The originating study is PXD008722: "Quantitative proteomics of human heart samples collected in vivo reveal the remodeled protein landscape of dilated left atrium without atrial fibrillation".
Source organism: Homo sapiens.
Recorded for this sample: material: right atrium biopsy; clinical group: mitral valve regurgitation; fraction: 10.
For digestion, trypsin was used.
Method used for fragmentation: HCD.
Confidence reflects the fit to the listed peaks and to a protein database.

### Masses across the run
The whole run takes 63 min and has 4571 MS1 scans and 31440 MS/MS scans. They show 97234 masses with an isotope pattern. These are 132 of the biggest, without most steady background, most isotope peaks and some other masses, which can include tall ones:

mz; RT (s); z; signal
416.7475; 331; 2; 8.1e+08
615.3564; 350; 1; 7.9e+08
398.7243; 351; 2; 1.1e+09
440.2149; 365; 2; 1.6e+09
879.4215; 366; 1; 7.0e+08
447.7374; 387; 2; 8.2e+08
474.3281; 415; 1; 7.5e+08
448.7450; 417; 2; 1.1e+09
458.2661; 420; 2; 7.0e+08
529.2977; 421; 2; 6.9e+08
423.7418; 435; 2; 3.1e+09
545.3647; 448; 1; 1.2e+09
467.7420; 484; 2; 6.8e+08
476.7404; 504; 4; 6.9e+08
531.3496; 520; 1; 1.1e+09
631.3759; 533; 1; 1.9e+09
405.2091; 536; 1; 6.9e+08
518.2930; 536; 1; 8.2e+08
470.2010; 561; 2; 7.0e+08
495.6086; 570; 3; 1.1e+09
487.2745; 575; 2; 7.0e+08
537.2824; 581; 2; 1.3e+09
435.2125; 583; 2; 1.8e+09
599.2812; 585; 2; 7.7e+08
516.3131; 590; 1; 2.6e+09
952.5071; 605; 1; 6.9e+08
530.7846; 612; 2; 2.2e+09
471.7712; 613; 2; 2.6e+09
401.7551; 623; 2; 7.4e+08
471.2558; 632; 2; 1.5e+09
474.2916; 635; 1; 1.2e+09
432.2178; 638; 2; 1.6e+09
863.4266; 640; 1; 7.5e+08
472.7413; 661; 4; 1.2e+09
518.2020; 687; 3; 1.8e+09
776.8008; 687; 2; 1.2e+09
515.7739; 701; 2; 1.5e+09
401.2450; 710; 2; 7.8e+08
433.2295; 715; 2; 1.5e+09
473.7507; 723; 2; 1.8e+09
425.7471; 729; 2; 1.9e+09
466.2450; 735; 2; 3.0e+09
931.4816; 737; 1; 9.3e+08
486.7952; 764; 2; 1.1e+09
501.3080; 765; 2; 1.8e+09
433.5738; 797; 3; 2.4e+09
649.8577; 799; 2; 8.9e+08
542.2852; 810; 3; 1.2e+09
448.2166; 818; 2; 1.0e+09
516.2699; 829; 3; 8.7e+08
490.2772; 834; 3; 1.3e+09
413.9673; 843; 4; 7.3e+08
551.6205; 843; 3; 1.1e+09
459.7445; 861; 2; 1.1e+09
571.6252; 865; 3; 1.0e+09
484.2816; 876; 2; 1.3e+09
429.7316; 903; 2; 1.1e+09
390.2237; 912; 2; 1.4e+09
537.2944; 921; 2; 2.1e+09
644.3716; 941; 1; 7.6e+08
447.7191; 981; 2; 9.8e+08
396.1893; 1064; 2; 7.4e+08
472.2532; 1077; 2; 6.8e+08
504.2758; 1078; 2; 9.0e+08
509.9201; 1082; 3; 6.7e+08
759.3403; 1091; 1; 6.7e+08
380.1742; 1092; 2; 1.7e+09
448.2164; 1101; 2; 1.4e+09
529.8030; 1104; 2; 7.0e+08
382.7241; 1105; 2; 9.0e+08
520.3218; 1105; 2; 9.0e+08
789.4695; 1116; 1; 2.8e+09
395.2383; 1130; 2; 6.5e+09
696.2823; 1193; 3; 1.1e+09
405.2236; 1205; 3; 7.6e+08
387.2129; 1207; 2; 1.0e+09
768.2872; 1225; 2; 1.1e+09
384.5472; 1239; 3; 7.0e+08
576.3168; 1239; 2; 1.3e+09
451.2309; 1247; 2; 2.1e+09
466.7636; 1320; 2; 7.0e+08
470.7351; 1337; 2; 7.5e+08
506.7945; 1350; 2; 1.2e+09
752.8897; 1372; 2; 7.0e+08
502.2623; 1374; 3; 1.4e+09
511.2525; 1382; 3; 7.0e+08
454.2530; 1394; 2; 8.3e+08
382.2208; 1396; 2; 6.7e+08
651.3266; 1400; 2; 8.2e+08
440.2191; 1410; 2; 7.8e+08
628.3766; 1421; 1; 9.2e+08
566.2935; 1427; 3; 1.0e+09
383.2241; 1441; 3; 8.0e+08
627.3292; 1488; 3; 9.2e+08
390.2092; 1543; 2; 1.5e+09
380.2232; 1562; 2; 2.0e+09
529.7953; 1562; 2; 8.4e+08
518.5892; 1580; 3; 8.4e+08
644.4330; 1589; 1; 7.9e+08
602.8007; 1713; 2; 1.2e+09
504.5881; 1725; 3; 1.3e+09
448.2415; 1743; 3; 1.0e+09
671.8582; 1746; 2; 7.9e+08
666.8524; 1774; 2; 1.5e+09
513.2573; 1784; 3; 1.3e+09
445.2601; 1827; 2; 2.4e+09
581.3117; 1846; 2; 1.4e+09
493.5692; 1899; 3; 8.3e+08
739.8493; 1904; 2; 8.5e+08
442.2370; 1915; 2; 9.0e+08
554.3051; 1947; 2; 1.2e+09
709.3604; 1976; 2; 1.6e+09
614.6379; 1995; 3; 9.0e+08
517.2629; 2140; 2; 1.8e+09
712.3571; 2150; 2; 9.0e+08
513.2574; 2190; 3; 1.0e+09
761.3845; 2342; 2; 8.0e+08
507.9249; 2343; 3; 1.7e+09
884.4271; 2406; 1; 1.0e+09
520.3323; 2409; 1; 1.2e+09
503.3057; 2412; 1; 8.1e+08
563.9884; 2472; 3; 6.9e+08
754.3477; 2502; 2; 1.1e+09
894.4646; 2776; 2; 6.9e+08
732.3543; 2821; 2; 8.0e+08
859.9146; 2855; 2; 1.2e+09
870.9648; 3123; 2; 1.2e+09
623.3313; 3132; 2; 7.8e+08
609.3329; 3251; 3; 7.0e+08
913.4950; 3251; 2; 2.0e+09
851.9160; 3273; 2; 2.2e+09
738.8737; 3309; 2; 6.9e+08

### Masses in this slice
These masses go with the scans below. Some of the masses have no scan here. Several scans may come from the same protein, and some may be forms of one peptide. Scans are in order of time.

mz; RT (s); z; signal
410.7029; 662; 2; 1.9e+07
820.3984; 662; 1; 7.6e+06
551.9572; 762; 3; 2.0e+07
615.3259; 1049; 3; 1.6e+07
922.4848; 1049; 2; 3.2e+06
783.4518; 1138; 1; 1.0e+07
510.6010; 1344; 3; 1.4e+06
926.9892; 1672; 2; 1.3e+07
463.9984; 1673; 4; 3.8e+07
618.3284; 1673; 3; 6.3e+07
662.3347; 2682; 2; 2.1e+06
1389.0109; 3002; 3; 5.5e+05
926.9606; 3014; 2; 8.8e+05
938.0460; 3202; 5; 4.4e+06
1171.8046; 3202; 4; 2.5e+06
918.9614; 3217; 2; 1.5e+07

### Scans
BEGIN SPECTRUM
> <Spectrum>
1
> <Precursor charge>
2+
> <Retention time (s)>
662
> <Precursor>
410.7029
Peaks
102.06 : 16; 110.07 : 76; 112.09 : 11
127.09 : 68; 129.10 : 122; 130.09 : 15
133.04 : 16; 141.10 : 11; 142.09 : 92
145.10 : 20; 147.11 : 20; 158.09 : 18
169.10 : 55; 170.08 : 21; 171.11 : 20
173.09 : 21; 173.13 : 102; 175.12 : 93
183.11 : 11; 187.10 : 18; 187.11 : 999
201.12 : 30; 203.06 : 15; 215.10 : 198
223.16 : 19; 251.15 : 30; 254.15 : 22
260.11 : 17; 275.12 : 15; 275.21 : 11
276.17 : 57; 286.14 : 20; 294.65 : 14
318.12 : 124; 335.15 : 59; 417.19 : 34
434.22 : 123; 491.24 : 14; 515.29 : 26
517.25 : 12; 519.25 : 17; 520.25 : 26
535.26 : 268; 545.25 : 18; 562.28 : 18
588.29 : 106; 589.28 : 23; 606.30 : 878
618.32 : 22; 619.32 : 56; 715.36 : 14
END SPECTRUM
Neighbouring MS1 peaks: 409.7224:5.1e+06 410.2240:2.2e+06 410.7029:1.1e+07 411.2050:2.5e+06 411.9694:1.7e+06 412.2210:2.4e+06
Potential peptides:
  DVATVC(cam)R: 99%
Protein: Methionine adenosyltransferase 2 subunit beta (MAT2B, Q9NZL9)
Fragment ions: y1 = 175.12, y2 = 335.15, y3 = 434.22, y4 = 535.26, y5 = 606.30, b2 = 215.10, b3 = 286.14, y1-NH3 = 158.09, y2-NH3 = 318.12, y3-NH3 = 417.19, y4-H2O = 517.25, y5-H2O = 588.29, y5-NH3 = 589.28, y5-H2O++ = 294.65, a2 = 187.11, internal-AT-CO = 145.10, internal-VA = 171.11, internal-AT = 173.09, internal-TV-CO = 173.13, internal-TV-H2O = 183.11, internal-TV = 201.12, internal-VC(cam) = 260.11, R-NH3 immonium = 112.09, C(cam) immonium = 133.04

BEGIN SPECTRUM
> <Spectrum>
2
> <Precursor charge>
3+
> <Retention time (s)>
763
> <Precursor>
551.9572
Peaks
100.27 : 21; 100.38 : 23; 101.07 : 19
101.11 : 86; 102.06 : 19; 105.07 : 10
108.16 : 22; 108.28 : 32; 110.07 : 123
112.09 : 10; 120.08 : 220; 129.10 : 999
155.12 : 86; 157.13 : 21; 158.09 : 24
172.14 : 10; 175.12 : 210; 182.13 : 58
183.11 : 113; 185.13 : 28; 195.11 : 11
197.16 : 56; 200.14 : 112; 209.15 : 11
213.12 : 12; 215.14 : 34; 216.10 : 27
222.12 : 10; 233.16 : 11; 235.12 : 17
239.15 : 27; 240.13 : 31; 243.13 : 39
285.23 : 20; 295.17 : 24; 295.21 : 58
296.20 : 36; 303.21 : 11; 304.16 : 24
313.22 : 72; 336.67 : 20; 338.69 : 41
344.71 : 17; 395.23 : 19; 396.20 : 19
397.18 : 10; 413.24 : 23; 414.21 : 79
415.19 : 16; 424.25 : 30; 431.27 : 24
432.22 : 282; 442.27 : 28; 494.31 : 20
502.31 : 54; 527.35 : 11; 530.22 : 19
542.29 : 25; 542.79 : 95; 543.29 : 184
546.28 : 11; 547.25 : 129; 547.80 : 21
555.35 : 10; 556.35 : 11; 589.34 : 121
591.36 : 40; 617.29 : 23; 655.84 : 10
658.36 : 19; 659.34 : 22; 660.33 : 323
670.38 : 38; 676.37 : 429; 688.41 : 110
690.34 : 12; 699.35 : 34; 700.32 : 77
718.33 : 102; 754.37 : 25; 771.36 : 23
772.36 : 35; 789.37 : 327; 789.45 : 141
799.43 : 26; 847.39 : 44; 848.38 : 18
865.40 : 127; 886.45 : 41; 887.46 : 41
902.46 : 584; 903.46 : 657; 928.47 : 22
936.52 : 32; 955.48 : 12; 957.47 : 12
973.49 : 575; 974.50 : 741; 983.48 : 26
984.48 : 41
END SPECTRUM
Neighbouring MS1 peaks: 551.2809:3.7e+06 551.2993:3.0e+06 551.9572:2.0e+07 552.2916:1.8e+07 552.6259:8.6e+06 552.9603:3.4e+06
Potential peptides:
  KQSSEGTFLSSAQKR: 99%
Protein: Isoform 5 of TOM1-like protein 2 (TOM1L2, Q6ZVM7-5)
Fragment ions: y1 = 175.12, y2 = 303.21, y3 = 431.27, y4 = 502.31, y5 = 589.34, y5++ = 295.17, y6 = 676.37, y6++ = 338.69, y7 = 789.45, y7++ = 395.23, y8 = 936.52, y10++ = 547.80, y12++ = 655.84, y13++ = 699.35, b6 = 617.29, b7 = 718.33, b8 = 865.40, y1-NH3 = 158.09, y6-H2O = 658.36, y6-NH3 = 659.34, y13-H2O++ = 690.34, y14-H2O++ = 754.37, b2-H2O = 239.15, b2-NH3 = 240.13, b2-H2O++ = 120.08, b7-H2O = 700.32, b8-H2O = 847.39, b8-NH3 = 848.38, a1 = 101.11, precursor-NH3+++ = 546.28, Q immonium = 101.07, E immonium = 102.06, R-NH3 immonium = 112.09

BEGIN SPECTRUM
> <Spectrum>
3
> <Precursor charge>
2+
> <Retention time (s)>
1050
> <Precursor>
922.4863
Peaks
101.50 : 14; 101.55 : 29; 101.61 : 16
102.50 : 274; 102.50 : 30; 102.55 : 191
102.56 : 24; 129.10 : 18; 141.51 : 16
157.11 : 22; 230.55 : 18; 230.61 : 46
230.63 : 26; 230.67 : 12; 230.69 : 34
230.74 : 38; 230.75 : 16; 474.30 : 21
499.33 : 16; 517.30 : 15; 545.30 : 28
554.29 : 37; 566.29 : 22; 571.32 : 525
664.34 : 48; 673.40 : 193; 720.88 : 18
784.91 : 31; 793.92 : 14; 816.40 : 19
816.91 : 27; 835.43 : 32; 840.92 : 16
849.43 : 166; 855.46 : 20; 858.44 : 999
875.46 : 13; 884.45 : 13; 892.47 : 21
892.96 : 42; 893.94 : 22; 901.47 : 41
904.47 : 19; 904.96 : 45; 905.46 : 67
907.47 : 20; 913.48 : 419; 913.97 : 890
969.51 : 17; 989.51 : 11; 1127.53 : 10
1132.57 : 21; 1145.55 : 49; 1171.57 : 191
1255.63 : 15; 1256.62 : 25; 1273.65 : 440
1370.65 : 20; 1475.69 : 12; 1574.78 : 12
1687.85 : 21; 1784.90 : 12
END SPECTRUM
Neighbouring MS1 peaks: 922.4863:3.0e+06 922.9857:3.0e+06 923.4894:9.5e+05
Potential peptides:
  RLVSDGNINSDRIQEK: 99%
Protein: Spectrin beta chain, non-erythrocytic 1 (SPTBN1, Q01082)
Fragment ions: y4 = 517.30, y5 = 673.40, y7 = 875.46, y8 = 989.51, y11 = 1273.65, y13 = 1475.69, y14 = 1574.78, y15 = 1687.85, b5 = 571.32, b8 = 855.46, b9 = 969.51, b11 = 1171.57, b12++ = 664.34, b13++ = 720.88, b14++ = 784.91, b15++ = 849.43, y1-H2O = 129.10, y7-NH3 = 858.44, y11-H2O = 1255.63, y11-NH3 = 1256.62, y12-H2O = 1370.65, y15-H2O++ = 835.43, b5-NH3 = 554.29, b15-NH3++ = 840.92, precursor-H2O++ = 913.48, precursor-NH3++ = 913.97

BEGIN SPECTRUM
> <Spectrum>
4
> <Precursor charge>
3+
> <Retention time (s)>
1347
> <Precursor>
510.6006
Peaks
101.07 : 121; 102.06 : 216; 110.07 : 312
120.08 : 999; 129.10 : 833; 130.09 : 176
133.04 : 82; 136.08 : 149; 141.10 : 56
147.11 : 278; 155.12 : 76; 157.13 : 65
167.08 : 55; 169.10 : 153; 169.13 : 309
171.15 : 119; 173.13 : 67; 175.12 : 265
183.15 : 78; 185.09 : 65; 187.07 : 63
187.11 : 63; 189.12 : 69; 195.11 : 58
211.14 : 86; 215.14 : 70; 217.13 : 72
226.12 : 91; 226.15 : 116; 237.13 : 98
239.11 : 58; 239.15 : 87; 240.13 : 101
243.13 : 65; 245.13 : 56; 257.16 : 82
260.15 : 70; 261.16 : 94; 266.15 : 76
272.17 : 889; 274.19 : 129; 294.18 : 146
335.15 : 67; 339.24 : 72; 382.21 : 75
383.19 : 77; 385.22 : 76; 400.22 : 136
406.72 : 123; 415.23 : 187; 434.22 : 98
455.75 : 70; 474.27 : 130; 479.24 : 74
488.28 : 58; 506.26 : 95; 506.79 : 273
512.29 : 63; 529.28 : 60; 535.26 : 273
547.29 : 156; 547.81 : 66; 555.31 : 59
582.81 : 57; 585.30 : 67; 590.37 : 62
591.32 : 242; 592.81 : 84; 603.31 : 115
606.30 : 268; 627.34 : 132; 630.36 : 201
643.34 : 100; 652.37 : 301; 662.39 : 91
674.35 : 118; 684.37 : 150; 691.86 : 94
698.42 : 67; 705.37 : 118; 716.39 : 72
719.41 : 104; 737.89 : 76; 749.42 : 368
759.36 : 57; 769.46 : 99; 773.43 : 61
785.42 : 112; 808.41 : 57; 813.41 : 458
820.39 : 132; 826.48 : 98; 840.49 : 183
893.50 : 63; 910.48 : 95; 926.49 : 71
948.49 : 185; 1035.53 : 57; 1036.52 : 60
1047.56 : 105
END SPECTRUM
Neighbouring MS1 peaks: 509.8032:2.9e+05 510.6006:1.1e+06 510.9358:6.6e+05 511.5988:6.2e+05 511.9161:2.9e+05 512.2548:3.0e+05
Against scan 1, this peptide measures about 709.39 Da heavier. Recurring here: scan 1's y1, y2, y3, y4 and y5.
Potential peptides:
  FPTHVKDVATVC(cam)R: 99%
Protein: Methionine adenosyltransferase 2 subunit beta (MAT2B, Q9NZL9)
Fragment ions: y1 = 175.12, y2 = 335.15, y3 = 434.22, y4 = 535.26, y5 = 606.30, y6 = 705.37, y7 = 820.39, y8 = 948.49, y9 = 1047.56, y10++ = 592.81, y11++ = 643.34, y12++ = 691.86, b2 = 245.13, a2 = 217.13, H immonium = 110.07, F immonium = 120.08, C(cam) immonium = 133.04

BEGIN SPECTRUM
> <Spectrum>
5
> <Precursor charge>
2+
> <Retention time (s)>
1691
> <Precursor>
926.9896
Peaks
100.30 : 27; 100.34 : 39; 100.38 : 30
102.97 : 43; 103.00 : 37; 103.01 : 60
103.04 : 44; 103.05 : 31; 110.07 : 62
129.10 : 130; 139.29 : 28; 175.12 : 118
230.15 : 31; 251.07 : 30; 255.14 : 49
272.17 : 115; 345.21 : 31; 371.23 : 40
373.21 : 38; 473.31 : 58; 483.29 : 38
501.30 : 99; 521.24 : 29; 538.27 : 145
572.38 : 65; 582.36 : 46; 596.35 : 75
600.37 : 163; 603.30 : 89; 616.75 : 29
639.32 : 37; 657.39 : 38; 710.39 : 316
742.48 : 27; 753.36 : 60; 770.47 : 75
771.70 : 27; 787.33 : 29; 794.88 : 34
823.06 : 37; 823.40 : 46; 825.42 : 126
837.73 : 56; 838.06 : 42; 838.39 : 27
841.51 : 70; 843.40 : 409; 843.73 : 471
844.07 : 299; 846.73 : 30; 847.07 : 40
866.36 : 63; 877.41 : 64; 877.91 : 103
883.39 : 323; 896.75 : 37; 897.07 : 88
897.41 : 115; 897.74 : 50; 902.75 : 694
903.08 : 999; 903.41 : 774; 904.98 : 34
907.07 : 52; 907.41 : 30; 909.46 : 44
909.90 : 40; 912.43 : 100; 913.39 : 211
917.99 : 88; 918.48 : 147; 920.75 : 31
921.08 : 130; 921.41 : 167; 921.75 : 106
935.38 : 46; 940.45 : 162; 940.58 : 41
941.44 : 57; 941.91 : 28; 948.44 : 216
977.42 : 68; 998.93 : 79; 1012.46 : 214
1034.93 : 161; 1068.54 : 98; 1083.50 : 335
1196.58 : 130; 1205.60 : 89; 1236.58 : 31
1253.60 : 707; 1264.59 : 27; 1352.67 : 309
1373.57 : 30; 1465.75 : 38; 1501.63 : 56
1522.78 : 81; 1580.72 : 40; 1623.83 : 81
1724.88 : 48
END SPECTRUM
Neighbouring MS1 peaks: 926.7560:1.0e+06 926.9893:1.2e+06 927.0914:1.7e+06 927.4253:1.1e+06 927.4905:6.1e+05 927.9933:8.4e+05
Potential peptides:
  KTTGLVGLAVC(cam)NTPHER: 99%
Protein: NADH dehydrogenase [ubiquinone] 1 alpha subcomplex subunit 5 (NDUFA5, Q16718)
Fragment ions: y1 = 175.12, y4 = 538.27, y5 = 639.32, y6 = 753.36, y7 = 913.39, y8 = 1012.46, y9 = 1083.50, y10 = 1196.58, y11 = 1253.60, y12 = 1352.67, y13 = 1465.75, y14 = 1522.78, y15 = 1623.83, y16 = 1724.88, b2 = 230.15, b5 = 501.30, b6 = 600.37, b7 = 657.39, b8 = 770.47, b9 = 841.51, b10 = 940.58, y11-NH3 = 1236.58, b5-H2O = 483.29, b6-H2O = 582.36, a5 = 473.31, a6 = 572.38, a8 = 742.48, precursor-H2O++ = 917.99, precursor-NH3++ = 918.48, internal-TGLV = 371.23, internal-TTGL = 373.21, H immonium = 110.07

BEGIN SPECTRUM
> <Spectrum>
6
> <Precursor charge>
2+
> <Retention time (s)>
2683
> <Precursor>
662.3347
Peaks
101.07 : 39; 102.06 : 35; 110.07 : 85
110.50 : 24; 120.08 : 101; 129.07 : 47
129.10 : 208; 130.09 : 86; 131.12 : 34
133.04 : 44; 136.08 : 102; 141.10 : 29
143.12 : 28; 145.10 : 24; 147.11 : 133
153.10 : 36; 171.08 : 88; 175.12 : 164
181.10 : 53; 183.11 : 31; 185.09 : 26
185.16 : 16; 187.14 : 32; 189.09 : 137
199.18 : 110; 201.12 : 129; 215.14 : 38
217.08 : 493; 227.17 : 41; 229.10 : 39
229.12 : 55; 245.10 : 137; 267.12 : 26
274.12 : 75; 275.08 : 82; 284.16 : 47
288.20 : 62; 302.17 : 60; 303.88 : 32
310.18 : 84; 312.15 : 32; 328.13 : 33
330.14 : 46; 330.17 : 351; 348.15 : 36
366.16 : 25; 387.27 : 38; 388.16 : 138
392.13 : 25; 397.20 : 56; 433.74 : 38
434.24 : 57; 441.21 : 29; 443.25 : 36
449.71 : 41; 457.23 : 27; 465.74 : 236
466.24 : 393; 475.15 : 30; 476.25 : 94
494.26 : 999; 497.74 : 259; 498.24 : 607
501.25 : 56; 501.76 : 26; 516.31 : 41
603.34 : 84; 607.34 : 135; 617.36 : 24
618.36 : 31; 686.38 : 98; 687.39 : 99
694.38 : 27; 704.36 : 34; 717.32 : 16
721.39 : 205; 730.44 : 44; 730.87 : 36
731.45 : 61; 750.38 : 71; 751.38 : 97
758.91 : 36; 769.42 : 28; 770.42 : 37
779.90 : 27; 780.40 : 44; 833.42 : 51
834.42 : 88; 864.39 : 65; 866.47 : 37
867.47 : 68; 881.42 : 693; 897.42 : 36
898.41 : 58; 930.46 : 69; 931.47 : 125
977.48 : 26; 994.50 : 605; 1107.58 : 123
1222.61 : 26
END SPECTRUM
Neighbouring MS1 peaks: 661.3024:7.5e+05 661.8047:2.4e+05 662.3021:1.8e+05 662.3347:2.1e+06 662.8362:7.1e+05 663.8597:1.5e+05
Potential peptides:
  TDILC(cam)NLPSYK: 99%
Protein: F-box/SPRY domain-containing protein 1 (FBXO45, P0C2W1)
Fragment ions: y1 = 147.11, y2 = 310.18, y3 = 397.20, y4 = 494.26, y5 = 607.34, y6 = 721.39, y7 = 881.42, y7++ = 441.21, y8 = 994.50, y9 = 1107.58, y10 = 1222.61, b2 = 217.08, b3 = 330.17, b4 = 443.25, b6 = 717.32, y1-H2O = 129.10, y1-NH3 = 130.09, y4-H2O = 476.25, y6-NH3 = 704.36, y7-NH3 = 864.39, y8-NH3 = 977.48, b3-H2O = 312.15, a2 = 189.09, a3 = 302.17, internal-PS = 185.09, internal-IL-CO = 199.18, internal-DI-CO = 201.12, internal-IL = 227.17, internal-DI = 229.12, internal-LC(cam) = 274.12, internal-C(cam)N = 275.08, internal-PSY-H2O = 330.14, internal-PSY = 348.15, internal-LC(cam)N = 388.16, internal-ILC(cam)N = 501.25, C(cam) immonium = 133.04, Y immonium = 136.08

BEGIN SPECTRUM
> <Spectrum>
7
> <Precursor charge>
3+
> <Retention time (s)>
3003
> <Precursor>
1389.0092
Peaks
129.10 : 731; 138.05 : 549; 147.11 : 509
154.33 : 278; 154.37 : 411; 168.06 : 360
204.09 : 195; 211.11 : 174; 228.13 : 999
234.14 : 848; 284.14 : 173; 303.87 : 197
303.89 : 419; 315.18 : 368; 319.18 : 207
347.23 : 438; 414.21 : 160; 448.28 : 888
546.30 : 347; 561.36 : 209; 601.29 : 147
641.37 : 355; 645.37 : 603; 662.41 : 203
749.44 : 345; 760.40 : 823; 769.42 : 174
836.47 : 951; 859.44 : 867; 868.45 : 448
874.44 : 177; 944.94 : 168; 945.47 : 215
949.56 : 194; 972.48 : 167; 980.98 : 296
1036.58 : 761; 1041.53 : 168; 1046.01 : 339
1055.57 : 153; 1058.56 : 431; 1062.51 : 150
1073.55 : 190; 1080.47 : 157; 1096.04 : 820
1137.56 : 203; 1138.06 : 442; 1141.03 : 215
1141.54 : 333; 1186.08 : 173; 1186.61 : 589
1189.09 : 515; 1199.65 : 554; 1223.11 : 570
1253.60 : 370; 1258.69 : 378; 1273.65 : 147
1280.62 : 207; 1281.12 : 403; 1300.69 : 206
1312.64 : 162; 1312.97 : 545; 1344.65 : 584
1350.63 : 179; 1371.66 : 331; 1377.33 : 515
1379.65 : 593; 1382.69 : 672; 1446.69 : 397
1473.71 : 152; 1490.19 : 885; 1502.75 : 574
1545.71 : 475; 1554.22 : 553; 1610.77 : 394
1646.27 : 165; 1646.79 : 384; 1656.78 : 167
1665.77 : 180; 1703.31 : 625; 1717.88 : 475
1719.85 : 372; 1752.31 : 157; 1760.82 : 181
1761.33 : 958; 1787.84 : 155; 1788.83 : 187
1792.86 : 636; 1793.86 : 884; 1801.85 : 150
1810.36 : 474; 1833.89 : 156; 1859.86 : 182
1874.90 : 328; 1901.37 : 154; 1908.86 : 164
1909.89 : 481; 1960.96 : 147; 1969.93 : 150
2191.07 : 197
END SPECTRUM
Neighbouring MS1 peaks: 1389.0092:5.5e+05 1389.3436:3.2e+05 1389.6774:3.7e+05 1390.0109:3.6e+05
Potential peptides:
  VQW(kyn)KVDNALQSGNSQESVTEQDSKDSTYSLSSTLTLSK: 55%
Protein: Immunoglobulin kappa light chain (P0DOX7) (or a close relative), if the peptide is right
Fragment ions: y1 = 147.11, y2 = 234.14, y3 = 347.23, y4 = 448.28, y5 = 561.36, y6 = 662.41, y7 = 749.44, y8 = 836.47, y9 = 949.56, y10 = 1036.58, y11 = 1199.65, y12 = 1300.69, y14 = 1502.75, y16 = 1717.88, y16++ = 859.44, y18 = 1960.96, y18++ = 980.98, y20 = 2191.07, y20++ = 1096.04, y22++ = 1189.09, y23++ = 1253.60, y27++ = 1446.69, y28++ = 1490.19, y29++ = 1554.22, y30++ = 1610.77, y31++ = 1646.27, y32++ = 1703.31, y33++ = 1760.82, y34++ = 1810.36, b2 = 228.13, b4 = 546.30, b5 = 645.37, b6 = 760.40, b7 = 874.44, b8 = 945.47, b9 = 1058.56, b10 = 1186.61, b11 = 1273.65, b16 = 1788.83, b32++ = 1752.31, b35++ = 1909.89, y1-H2O = 129.10, y18-NH3++ = 972.48, y29-NH3++ = 1545.71, y34-NH3++ = 1801.85, b2-NH3 = 211.11, b9-NH3 = 1041.53, b12-H2O = 1312.64, b30-NH3++ = 1656.78, b35-NH3++ = 1901.37, internal-W(kyn)K = 319.18

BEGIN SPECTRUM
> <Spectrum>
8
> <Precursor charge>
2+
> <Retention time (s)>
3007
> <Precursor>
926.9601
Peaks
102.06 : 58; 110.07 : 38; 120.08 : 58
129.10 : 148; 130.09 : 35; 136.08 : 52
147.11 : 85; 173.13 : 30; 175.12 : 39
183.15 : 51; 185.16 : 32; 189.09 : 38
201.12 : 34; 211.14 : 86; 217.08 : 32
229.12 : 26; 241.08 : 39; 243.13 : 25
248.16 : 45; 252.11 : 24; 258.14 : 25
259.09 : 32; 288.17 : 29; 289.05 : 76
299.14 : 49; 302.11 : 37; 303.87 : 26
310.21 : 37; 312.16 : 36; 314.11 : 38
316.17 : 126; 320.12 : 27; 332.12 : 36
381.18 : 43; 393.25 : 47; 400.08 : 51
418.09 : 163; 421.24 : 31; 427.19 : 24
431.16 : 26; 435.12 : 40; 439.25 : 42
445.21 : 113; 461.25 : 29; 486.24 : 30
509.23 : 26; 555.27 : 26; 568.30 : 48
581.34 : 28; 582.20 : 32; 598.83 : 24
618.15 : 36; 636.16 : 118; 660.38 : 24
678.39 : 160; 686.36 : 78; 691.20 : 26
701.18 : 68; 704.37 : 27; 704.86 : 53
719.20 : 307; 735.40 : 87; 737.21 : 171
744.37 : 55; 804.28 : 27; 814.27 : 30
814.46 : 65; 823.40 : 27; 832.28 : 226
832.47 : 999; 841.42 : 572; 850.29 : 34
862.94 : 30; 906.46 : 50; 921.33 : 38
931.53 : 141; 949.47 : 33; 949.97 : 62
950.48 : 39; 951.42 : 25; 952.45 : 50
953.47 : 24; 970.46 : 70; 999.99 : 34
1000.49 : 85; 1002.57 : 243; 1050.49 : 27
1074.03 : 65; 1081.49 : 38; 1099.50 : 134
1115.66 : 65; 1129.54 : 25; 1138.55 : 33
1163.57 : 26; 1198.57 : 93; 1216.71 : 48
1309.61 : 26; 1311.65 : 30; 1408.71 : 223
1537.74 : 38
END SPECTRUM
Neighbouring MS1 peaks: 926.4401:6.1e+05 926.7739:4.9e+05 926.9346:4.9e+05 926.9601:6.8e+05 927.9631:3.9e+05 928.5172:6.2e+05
Potential peptides:
  LW(ox)EPLVEEPPADQWK: 75%
Protein: NADH dehydrogenase [ubiquinone] 1 alpha subcomplex subunit 5 (NDUFA5, Q16718), if the peptide is right
Fragment ions: y1 = 147.11, y3 = 461.25, y6 = 744.37, y7 = 841.42, y8 = 970.46, y9 = 1099.50, y10 = 1198.57, y11 = 1311.65, y12 = 1408.71, y12++ = 704.86, y13 = 1537.74, b2 = 316.17, b3 = 445.21, y1-H2O = 129.10, y1-NH3 = 130.09, y7-H2O = 823.40, y8-H2O = 952.45, y9-H2O = 1081.49, b3-H2O = 427.19, a2 = 288.17, internal-PLV = 310.21, internal-PPAD = 381.18, internal-EPLV = 439.25, internal-PPADQ = 509.23, internal-PLVEE = 568.30, E immonium = 102.06

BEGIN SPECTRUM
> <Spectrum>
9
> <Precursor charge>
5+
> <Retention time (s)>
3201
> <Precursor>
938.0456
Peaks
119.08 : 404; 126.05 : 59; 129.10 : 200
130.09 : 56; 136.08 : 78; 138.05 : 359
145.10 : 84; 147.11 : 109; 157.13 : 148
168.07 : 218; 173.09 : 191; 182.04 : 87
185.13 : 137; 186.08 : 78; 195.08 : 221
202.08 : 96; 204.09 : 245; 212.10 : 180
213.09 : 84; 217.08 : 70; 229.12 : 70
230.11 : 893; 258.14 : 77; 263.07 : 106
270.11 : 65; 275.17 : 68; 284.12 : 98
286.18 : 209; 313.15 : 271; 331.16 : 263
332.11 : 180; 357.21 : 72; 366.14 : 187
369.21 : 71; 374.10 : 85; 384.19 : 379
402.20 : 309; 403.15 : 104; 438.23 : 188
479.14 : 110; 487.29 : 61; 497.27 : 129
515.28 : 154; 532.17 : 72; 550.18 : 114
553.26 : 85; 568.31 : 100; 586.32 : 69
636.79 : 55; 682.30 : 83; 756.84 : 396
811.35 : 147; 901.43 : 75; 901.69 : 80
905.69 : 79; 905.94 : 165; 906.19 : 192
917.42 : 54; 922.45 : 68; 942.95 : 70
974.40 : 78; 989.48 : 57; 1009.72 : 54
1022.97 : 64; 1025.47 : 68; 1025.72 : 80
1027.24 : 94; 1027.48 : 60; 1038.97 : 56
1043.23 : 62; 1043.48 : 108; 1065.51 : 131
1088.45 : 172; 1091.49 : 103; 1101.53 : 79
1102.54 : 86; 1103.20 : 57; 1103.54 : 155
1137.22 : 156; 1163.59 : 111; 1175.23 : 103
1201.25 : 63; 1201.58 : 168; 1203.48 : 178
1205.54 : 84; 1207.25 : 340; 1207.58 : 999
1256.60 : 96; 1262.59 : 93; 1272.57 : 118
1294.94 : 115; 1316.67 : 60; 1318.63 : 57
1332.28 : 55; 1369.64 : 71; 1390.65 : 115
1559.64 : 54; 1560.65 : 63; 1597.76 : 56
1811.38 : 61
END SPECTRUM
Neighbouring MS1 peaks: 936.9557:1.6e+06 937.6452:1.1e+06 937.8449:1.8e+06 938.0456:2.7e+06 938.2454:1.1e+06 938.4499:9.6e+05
Potential peptides:
  TQTAIASEDM(ox)PNTLTEAEKLLTQHENIKNEIDNYEEDYQK at M+3: 90%
Protein: Spectrin beta chain, non-erythrocytic 1 (SPTBN1, Q01082)
Fragment ions: y1 = 147.11, y2 = 275.17, y3 = 438.23, y4 = 553.26, y5 = 682.30, y6 = 811.35, y8 = 1088.45, y9 = 1203.48, y12 = 1559.64, y19++ = 1205.54, y21++ = 1318.63, y26++ = 1597.76, y26+++ = 1065.51, y27+++ = 1103.20, y30+++ = 1207.25, b2 = 230.11, b3 = 331.16, b4 = 402.20, b5 = 515.28, b6 = 586.32, b9 = 917.42, y1-H2O = 129.10, y1-NH3 = 130.09, y2-NH3 = 258.14, b2-H2O = 212.10, b2-NH3 = 213.09, b3-H2O = 313.15, b4-H2O = 384.19, b5-H2O = 497.27, b6-H2O = 568.31, a5 = 487.29, internal-TAI = 286.18, internal-SED = 332.11, internal-TAIA = 357.21, internal-ASED = 403.15, internal-SEDM(ox) = 479.14, Y immonium = 136.08, y27+++ 13C = 1103.54, y30+++ 13C = 1207.58, y12 13C = 1560.65

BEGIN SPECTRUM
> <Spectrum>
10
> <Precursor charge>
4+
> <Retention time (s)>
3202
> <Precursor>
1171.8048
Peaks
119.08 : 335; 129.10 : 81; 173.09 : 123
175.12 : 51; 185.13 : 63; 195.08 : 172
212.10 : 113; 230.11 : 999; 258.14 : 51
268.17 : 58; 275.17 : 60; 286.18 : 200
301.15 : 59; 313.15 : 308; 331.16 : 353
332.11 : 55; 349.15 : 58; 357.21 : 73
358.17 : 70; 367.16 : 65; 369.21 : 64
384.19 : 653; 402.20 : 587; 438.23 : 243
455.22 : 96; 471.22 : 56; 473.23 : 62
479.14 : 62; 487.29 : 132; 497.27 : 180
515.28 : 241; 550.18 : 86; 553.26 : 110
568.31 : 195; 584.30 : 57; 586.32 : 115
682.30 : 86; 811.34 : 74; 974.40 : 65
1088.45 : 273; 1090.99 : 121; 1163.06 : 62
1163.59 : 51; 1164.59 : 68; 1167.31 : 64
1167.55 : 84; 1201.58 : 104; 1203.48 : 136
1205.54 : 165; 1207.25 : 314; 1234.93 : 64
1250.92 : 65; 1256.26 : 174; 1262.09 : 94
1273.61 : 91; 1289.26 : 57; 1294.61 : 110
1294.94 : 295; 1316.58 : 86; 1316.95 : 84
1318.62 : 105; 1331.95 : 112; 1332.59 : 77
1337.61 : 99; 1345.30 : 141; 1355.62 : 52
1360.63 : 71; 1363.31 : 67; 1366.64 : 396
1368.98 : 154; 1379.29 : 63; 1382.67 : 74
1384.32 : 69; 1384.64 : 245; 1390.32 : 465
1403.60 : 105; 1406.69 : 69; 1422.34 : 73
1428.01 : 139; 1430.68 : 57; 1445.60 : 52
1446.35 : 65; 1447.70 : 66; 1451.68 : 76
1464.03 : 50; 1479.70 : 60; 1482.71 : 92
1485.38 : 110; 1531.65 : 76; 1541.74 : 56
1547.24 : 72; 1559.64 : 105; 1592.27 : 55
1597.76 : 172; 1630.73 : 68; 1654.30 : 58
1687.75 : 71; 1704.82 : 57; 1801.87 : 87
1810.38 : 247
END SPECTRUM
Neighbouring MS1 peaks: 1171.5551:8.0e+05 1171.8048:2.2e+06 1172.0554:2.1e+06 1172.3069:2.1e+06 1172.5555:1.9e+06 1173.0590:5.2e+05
Potential peptides:
  TQTAIASEDM(ox)PNTLTEAEKLLTQHENIKNEIDNYEEDYQK at M+1: 98%
Protein: Spectrin beta chain, non-erythrocytic 1 (SPTBN1, Q01082)
Fragment ions: y2 = 275.17, y3 = 438.23, y4 = 553.26, y5 = 682.30, y6 = 811.34, y7 = 974.40, y8 = 1088.45, y9 = 1203.48, y11 = 1445.60, y12 = 1559.64, y13 = 1687.75, y17++ = 1090.99, y19++ = 1205.54, y20++ = 1262.09, y21++ = 1318.62, y22++ = 1382.67, y24++ = 1482.71, y25++ = 1547.24, y26++ = 1597.76, y27++ = 1654.30, y28++ = 1704.82, y30++ = 1810.38, y30+++ = 1207.25, y31+++ = 1256.26, y32+++ = 1294.61, y33+++ = 1337.61, y34+++ = 1366.64, y35+++ = 1390.32, y36+++ = 1428.01, y37+++ = 1451.68, y38+++ = 1485.38, b2 = 230.11, b3 = 331.16, b4 = 402.20, b5 = 515.28, b6 = 586.32, y1-H2O = 129.10, y2-NH3 = 258.14, y30-NH3++ = 1801.87, b2-H2O = 212.10, b3-H2O = 313.15, b4-H2O = 384.19, b5-H2O = 497.27, b6-H2O = 568.31, a5 = 487.29, precursor-NH3++++ = 1167.31, internal-TA = 173.09, internal-AI = 185.13, internal-TAI-H2O = 268.17, internal-TAI = 286.18, internal-QTA = 301.15, internal-SED = 332.11, internal-TAIA = 357.21, internal-SEDM(ox) = 479.14, precursor-NH3++++ 13C = 1167.55, y32+++ 13C = 1294.94

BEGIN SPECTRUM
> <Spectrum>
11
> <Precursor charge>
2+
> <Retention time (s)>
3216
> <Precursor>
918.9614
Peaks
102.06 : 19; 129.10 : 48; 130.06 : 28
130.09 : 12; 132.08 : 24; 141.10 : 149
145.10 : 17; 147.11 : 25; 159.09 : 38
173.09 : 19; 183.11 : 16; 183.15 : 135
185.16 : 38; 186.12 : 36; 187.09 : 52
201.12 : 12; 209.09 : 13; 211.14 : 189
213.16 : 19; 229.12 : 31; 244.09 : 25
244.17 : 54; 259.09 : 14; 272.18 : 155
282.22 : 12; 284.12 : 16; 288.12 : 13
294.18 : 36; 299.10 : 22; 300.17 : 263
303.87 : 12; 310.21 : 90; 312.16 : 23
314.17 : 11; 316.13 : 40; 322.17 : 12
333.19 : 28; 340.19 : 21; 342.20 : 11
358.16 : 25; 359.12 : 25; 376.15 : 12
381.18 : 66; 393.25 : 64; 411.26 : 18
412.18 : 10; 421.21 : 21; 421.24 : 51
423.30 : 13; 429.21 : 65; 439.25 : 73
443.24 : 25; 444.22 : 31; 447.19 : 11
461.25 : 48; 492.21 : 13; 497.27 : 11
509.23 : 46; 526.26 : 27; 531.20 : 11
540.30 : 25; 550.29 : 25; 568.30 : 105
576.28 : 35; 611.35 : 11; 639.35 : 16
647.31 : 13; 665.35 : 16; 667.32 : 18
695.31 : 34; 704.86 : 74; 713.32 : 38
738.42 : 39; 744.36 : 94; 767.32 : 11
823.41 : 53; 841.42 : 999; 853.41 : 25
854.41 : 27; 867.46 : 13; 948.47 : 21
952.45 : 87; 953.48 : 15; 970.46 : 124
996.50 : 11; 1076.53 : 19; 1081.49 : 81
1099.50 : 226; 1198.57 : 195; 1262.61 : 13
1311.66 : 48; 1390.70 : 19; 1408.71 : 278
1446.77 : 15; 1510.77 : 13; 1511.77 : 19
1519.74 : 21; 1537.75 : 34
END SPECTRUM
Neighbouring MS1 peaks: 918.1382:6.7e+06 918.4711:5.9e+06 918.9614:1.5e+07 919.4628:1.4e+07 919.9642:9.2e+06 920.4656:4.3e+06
Potential peptides:
  LWEPLVEEPPADQWK: 99%
Protein: NADH dehydrogenase [ubiquinone] 1 alpha subcomplex subunit 5 (NDUFA5, Q16718)
Fragment ions: y1 = 147.11, y2 = 333.19, y3 = 461.25, y4 = 576.28, y5 = 647.31, y6 = 744.36, y7 = 841.42, y7++ = 421.21, y8 = 970.46, y9 = 1099.50, y10 = 1198.57, y11 = 1311.66, y12 = 1408.71, y12++ = 704.86, y13 = 1537.75, b2 = 300.17, b3 = 429.21, b4 = 526.26, b5 = 639.35, b6 = 738.42, b7 = 867.46, b8 = 996.50, y1-H2O = 129.10, y1-NH3 = 130.09, y3-H2O = 443.24, y3-NH3 = 444.22, y7-H2O = 823.41, y8-H2O = 952.45, y9-H2O = 1081.49, y12-H2O = 1390.70, y13-H2O = 1519.74, y14-H2O++ = 853.41, a2 = 272.18, a5 = 611.35, internal-PL-CO = 183.15, internal-LV-CO = 185.16, internal-VE-CO = 201.12, internal-PL = 211.14, internal-LV = 213.16, internal-VE = 229.12, internal-DQ = 244.09, internal-EE = 259.09, internal-PAD = 284.12, internal-PLV = 310.21, internal-WE = 316.13, internal-EPL-H2O = 322.17, internal-EPL = 340.19, internal-LVE = 342.20, internal-VEE = 358.16, internal-PPAD = 381.18, internal-PADQ = 412.18, internal-EPLV = 439.25, internal-PPADQ = 509.23, internal-PLVEE = 568.30, internal-PLVEEP = 665.35, internal-PPADQW = 695.31, E immonium = 102.06, W immonium = 159.09

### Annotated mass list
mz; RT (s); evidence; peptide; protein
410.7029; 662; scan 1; DVATVC(cam)R; MAT2B
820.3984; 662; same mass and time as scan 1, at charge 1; DVATVC(cam)R; MAT2B
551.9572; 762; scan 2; KQSSEGTFLSSAQKR; TOM1L2
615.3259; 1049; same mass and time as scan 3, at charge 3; RLVSDGNINSDRIQEK; SPTBN1
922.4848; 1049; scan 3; RLVSDGNINSDRIQEK; SPTBN1
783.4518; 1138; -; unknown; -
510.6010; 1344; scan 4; FPTHVKDVATVC(cam)R; MAT2B
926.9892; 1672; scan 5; KTTGLVGLAVC(cam)NTPHER; NDUFA5
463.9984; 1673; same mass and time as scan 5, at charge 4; KTTGLVGLAVC(cam)NTPHER; NDUFA5
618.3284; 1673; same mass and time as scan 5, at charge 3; KTTGLVGLAVC(cam)NTPHER; NDUFA5
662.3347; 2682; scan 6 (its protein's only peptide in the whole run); TDILC(cam)NLPSYK; FBXO45 (rests on one peptide)
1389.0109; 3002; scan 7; VQW(kyn)KVDNALQSGNSQESVTEQDSKDSTYSLSSTLTLSK (uncertain); Immunoglobulin kappa light chain (P0DOX7) (or a close relative), if the peptide is right
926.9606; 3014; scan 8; LW(ox)EPLVEEPPADQWK (uncertain); NDUFA5, if the peptide is right
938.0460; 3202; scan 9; TQTAIASEDM(ox)PNTLTEAEKLLTQHENIKNEIDNYEEDYQK at M+3; SPTBN1
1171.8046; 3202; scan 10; TQTAIASEDM(ox)PNTLTEAEKLLTQHENIKNEIDNYEEDYQK at M+1; SPTBN1
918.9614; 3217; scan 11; LWEPLVEEPPADQWK; NDUFA5

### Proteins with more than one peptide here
- Scans 1 and 4: 2 peptides of Methionine adenosyltransferase 2 subunit beta (MAT2B, Q9NZL9). These scans cover residues 220-232 of its 334 residues.
- Scans 3, 9 and 10: 2 peptides of Spectrin beta chain, non-erythrocytic 1 (SPTBN1, Q01082). These scans cover residues 1081-1120 and 1234-1249 of its 2364 residues.
- Scans 5 and 11: 2 peptides of NADH dehydrogenase [ubiquinone] 1 alpha subcomplex subunit 5 (NDUFA5, Q16718). These scans cover residues 7-23 and 99-113 of its 116 residues. Scan 8 may belong here too.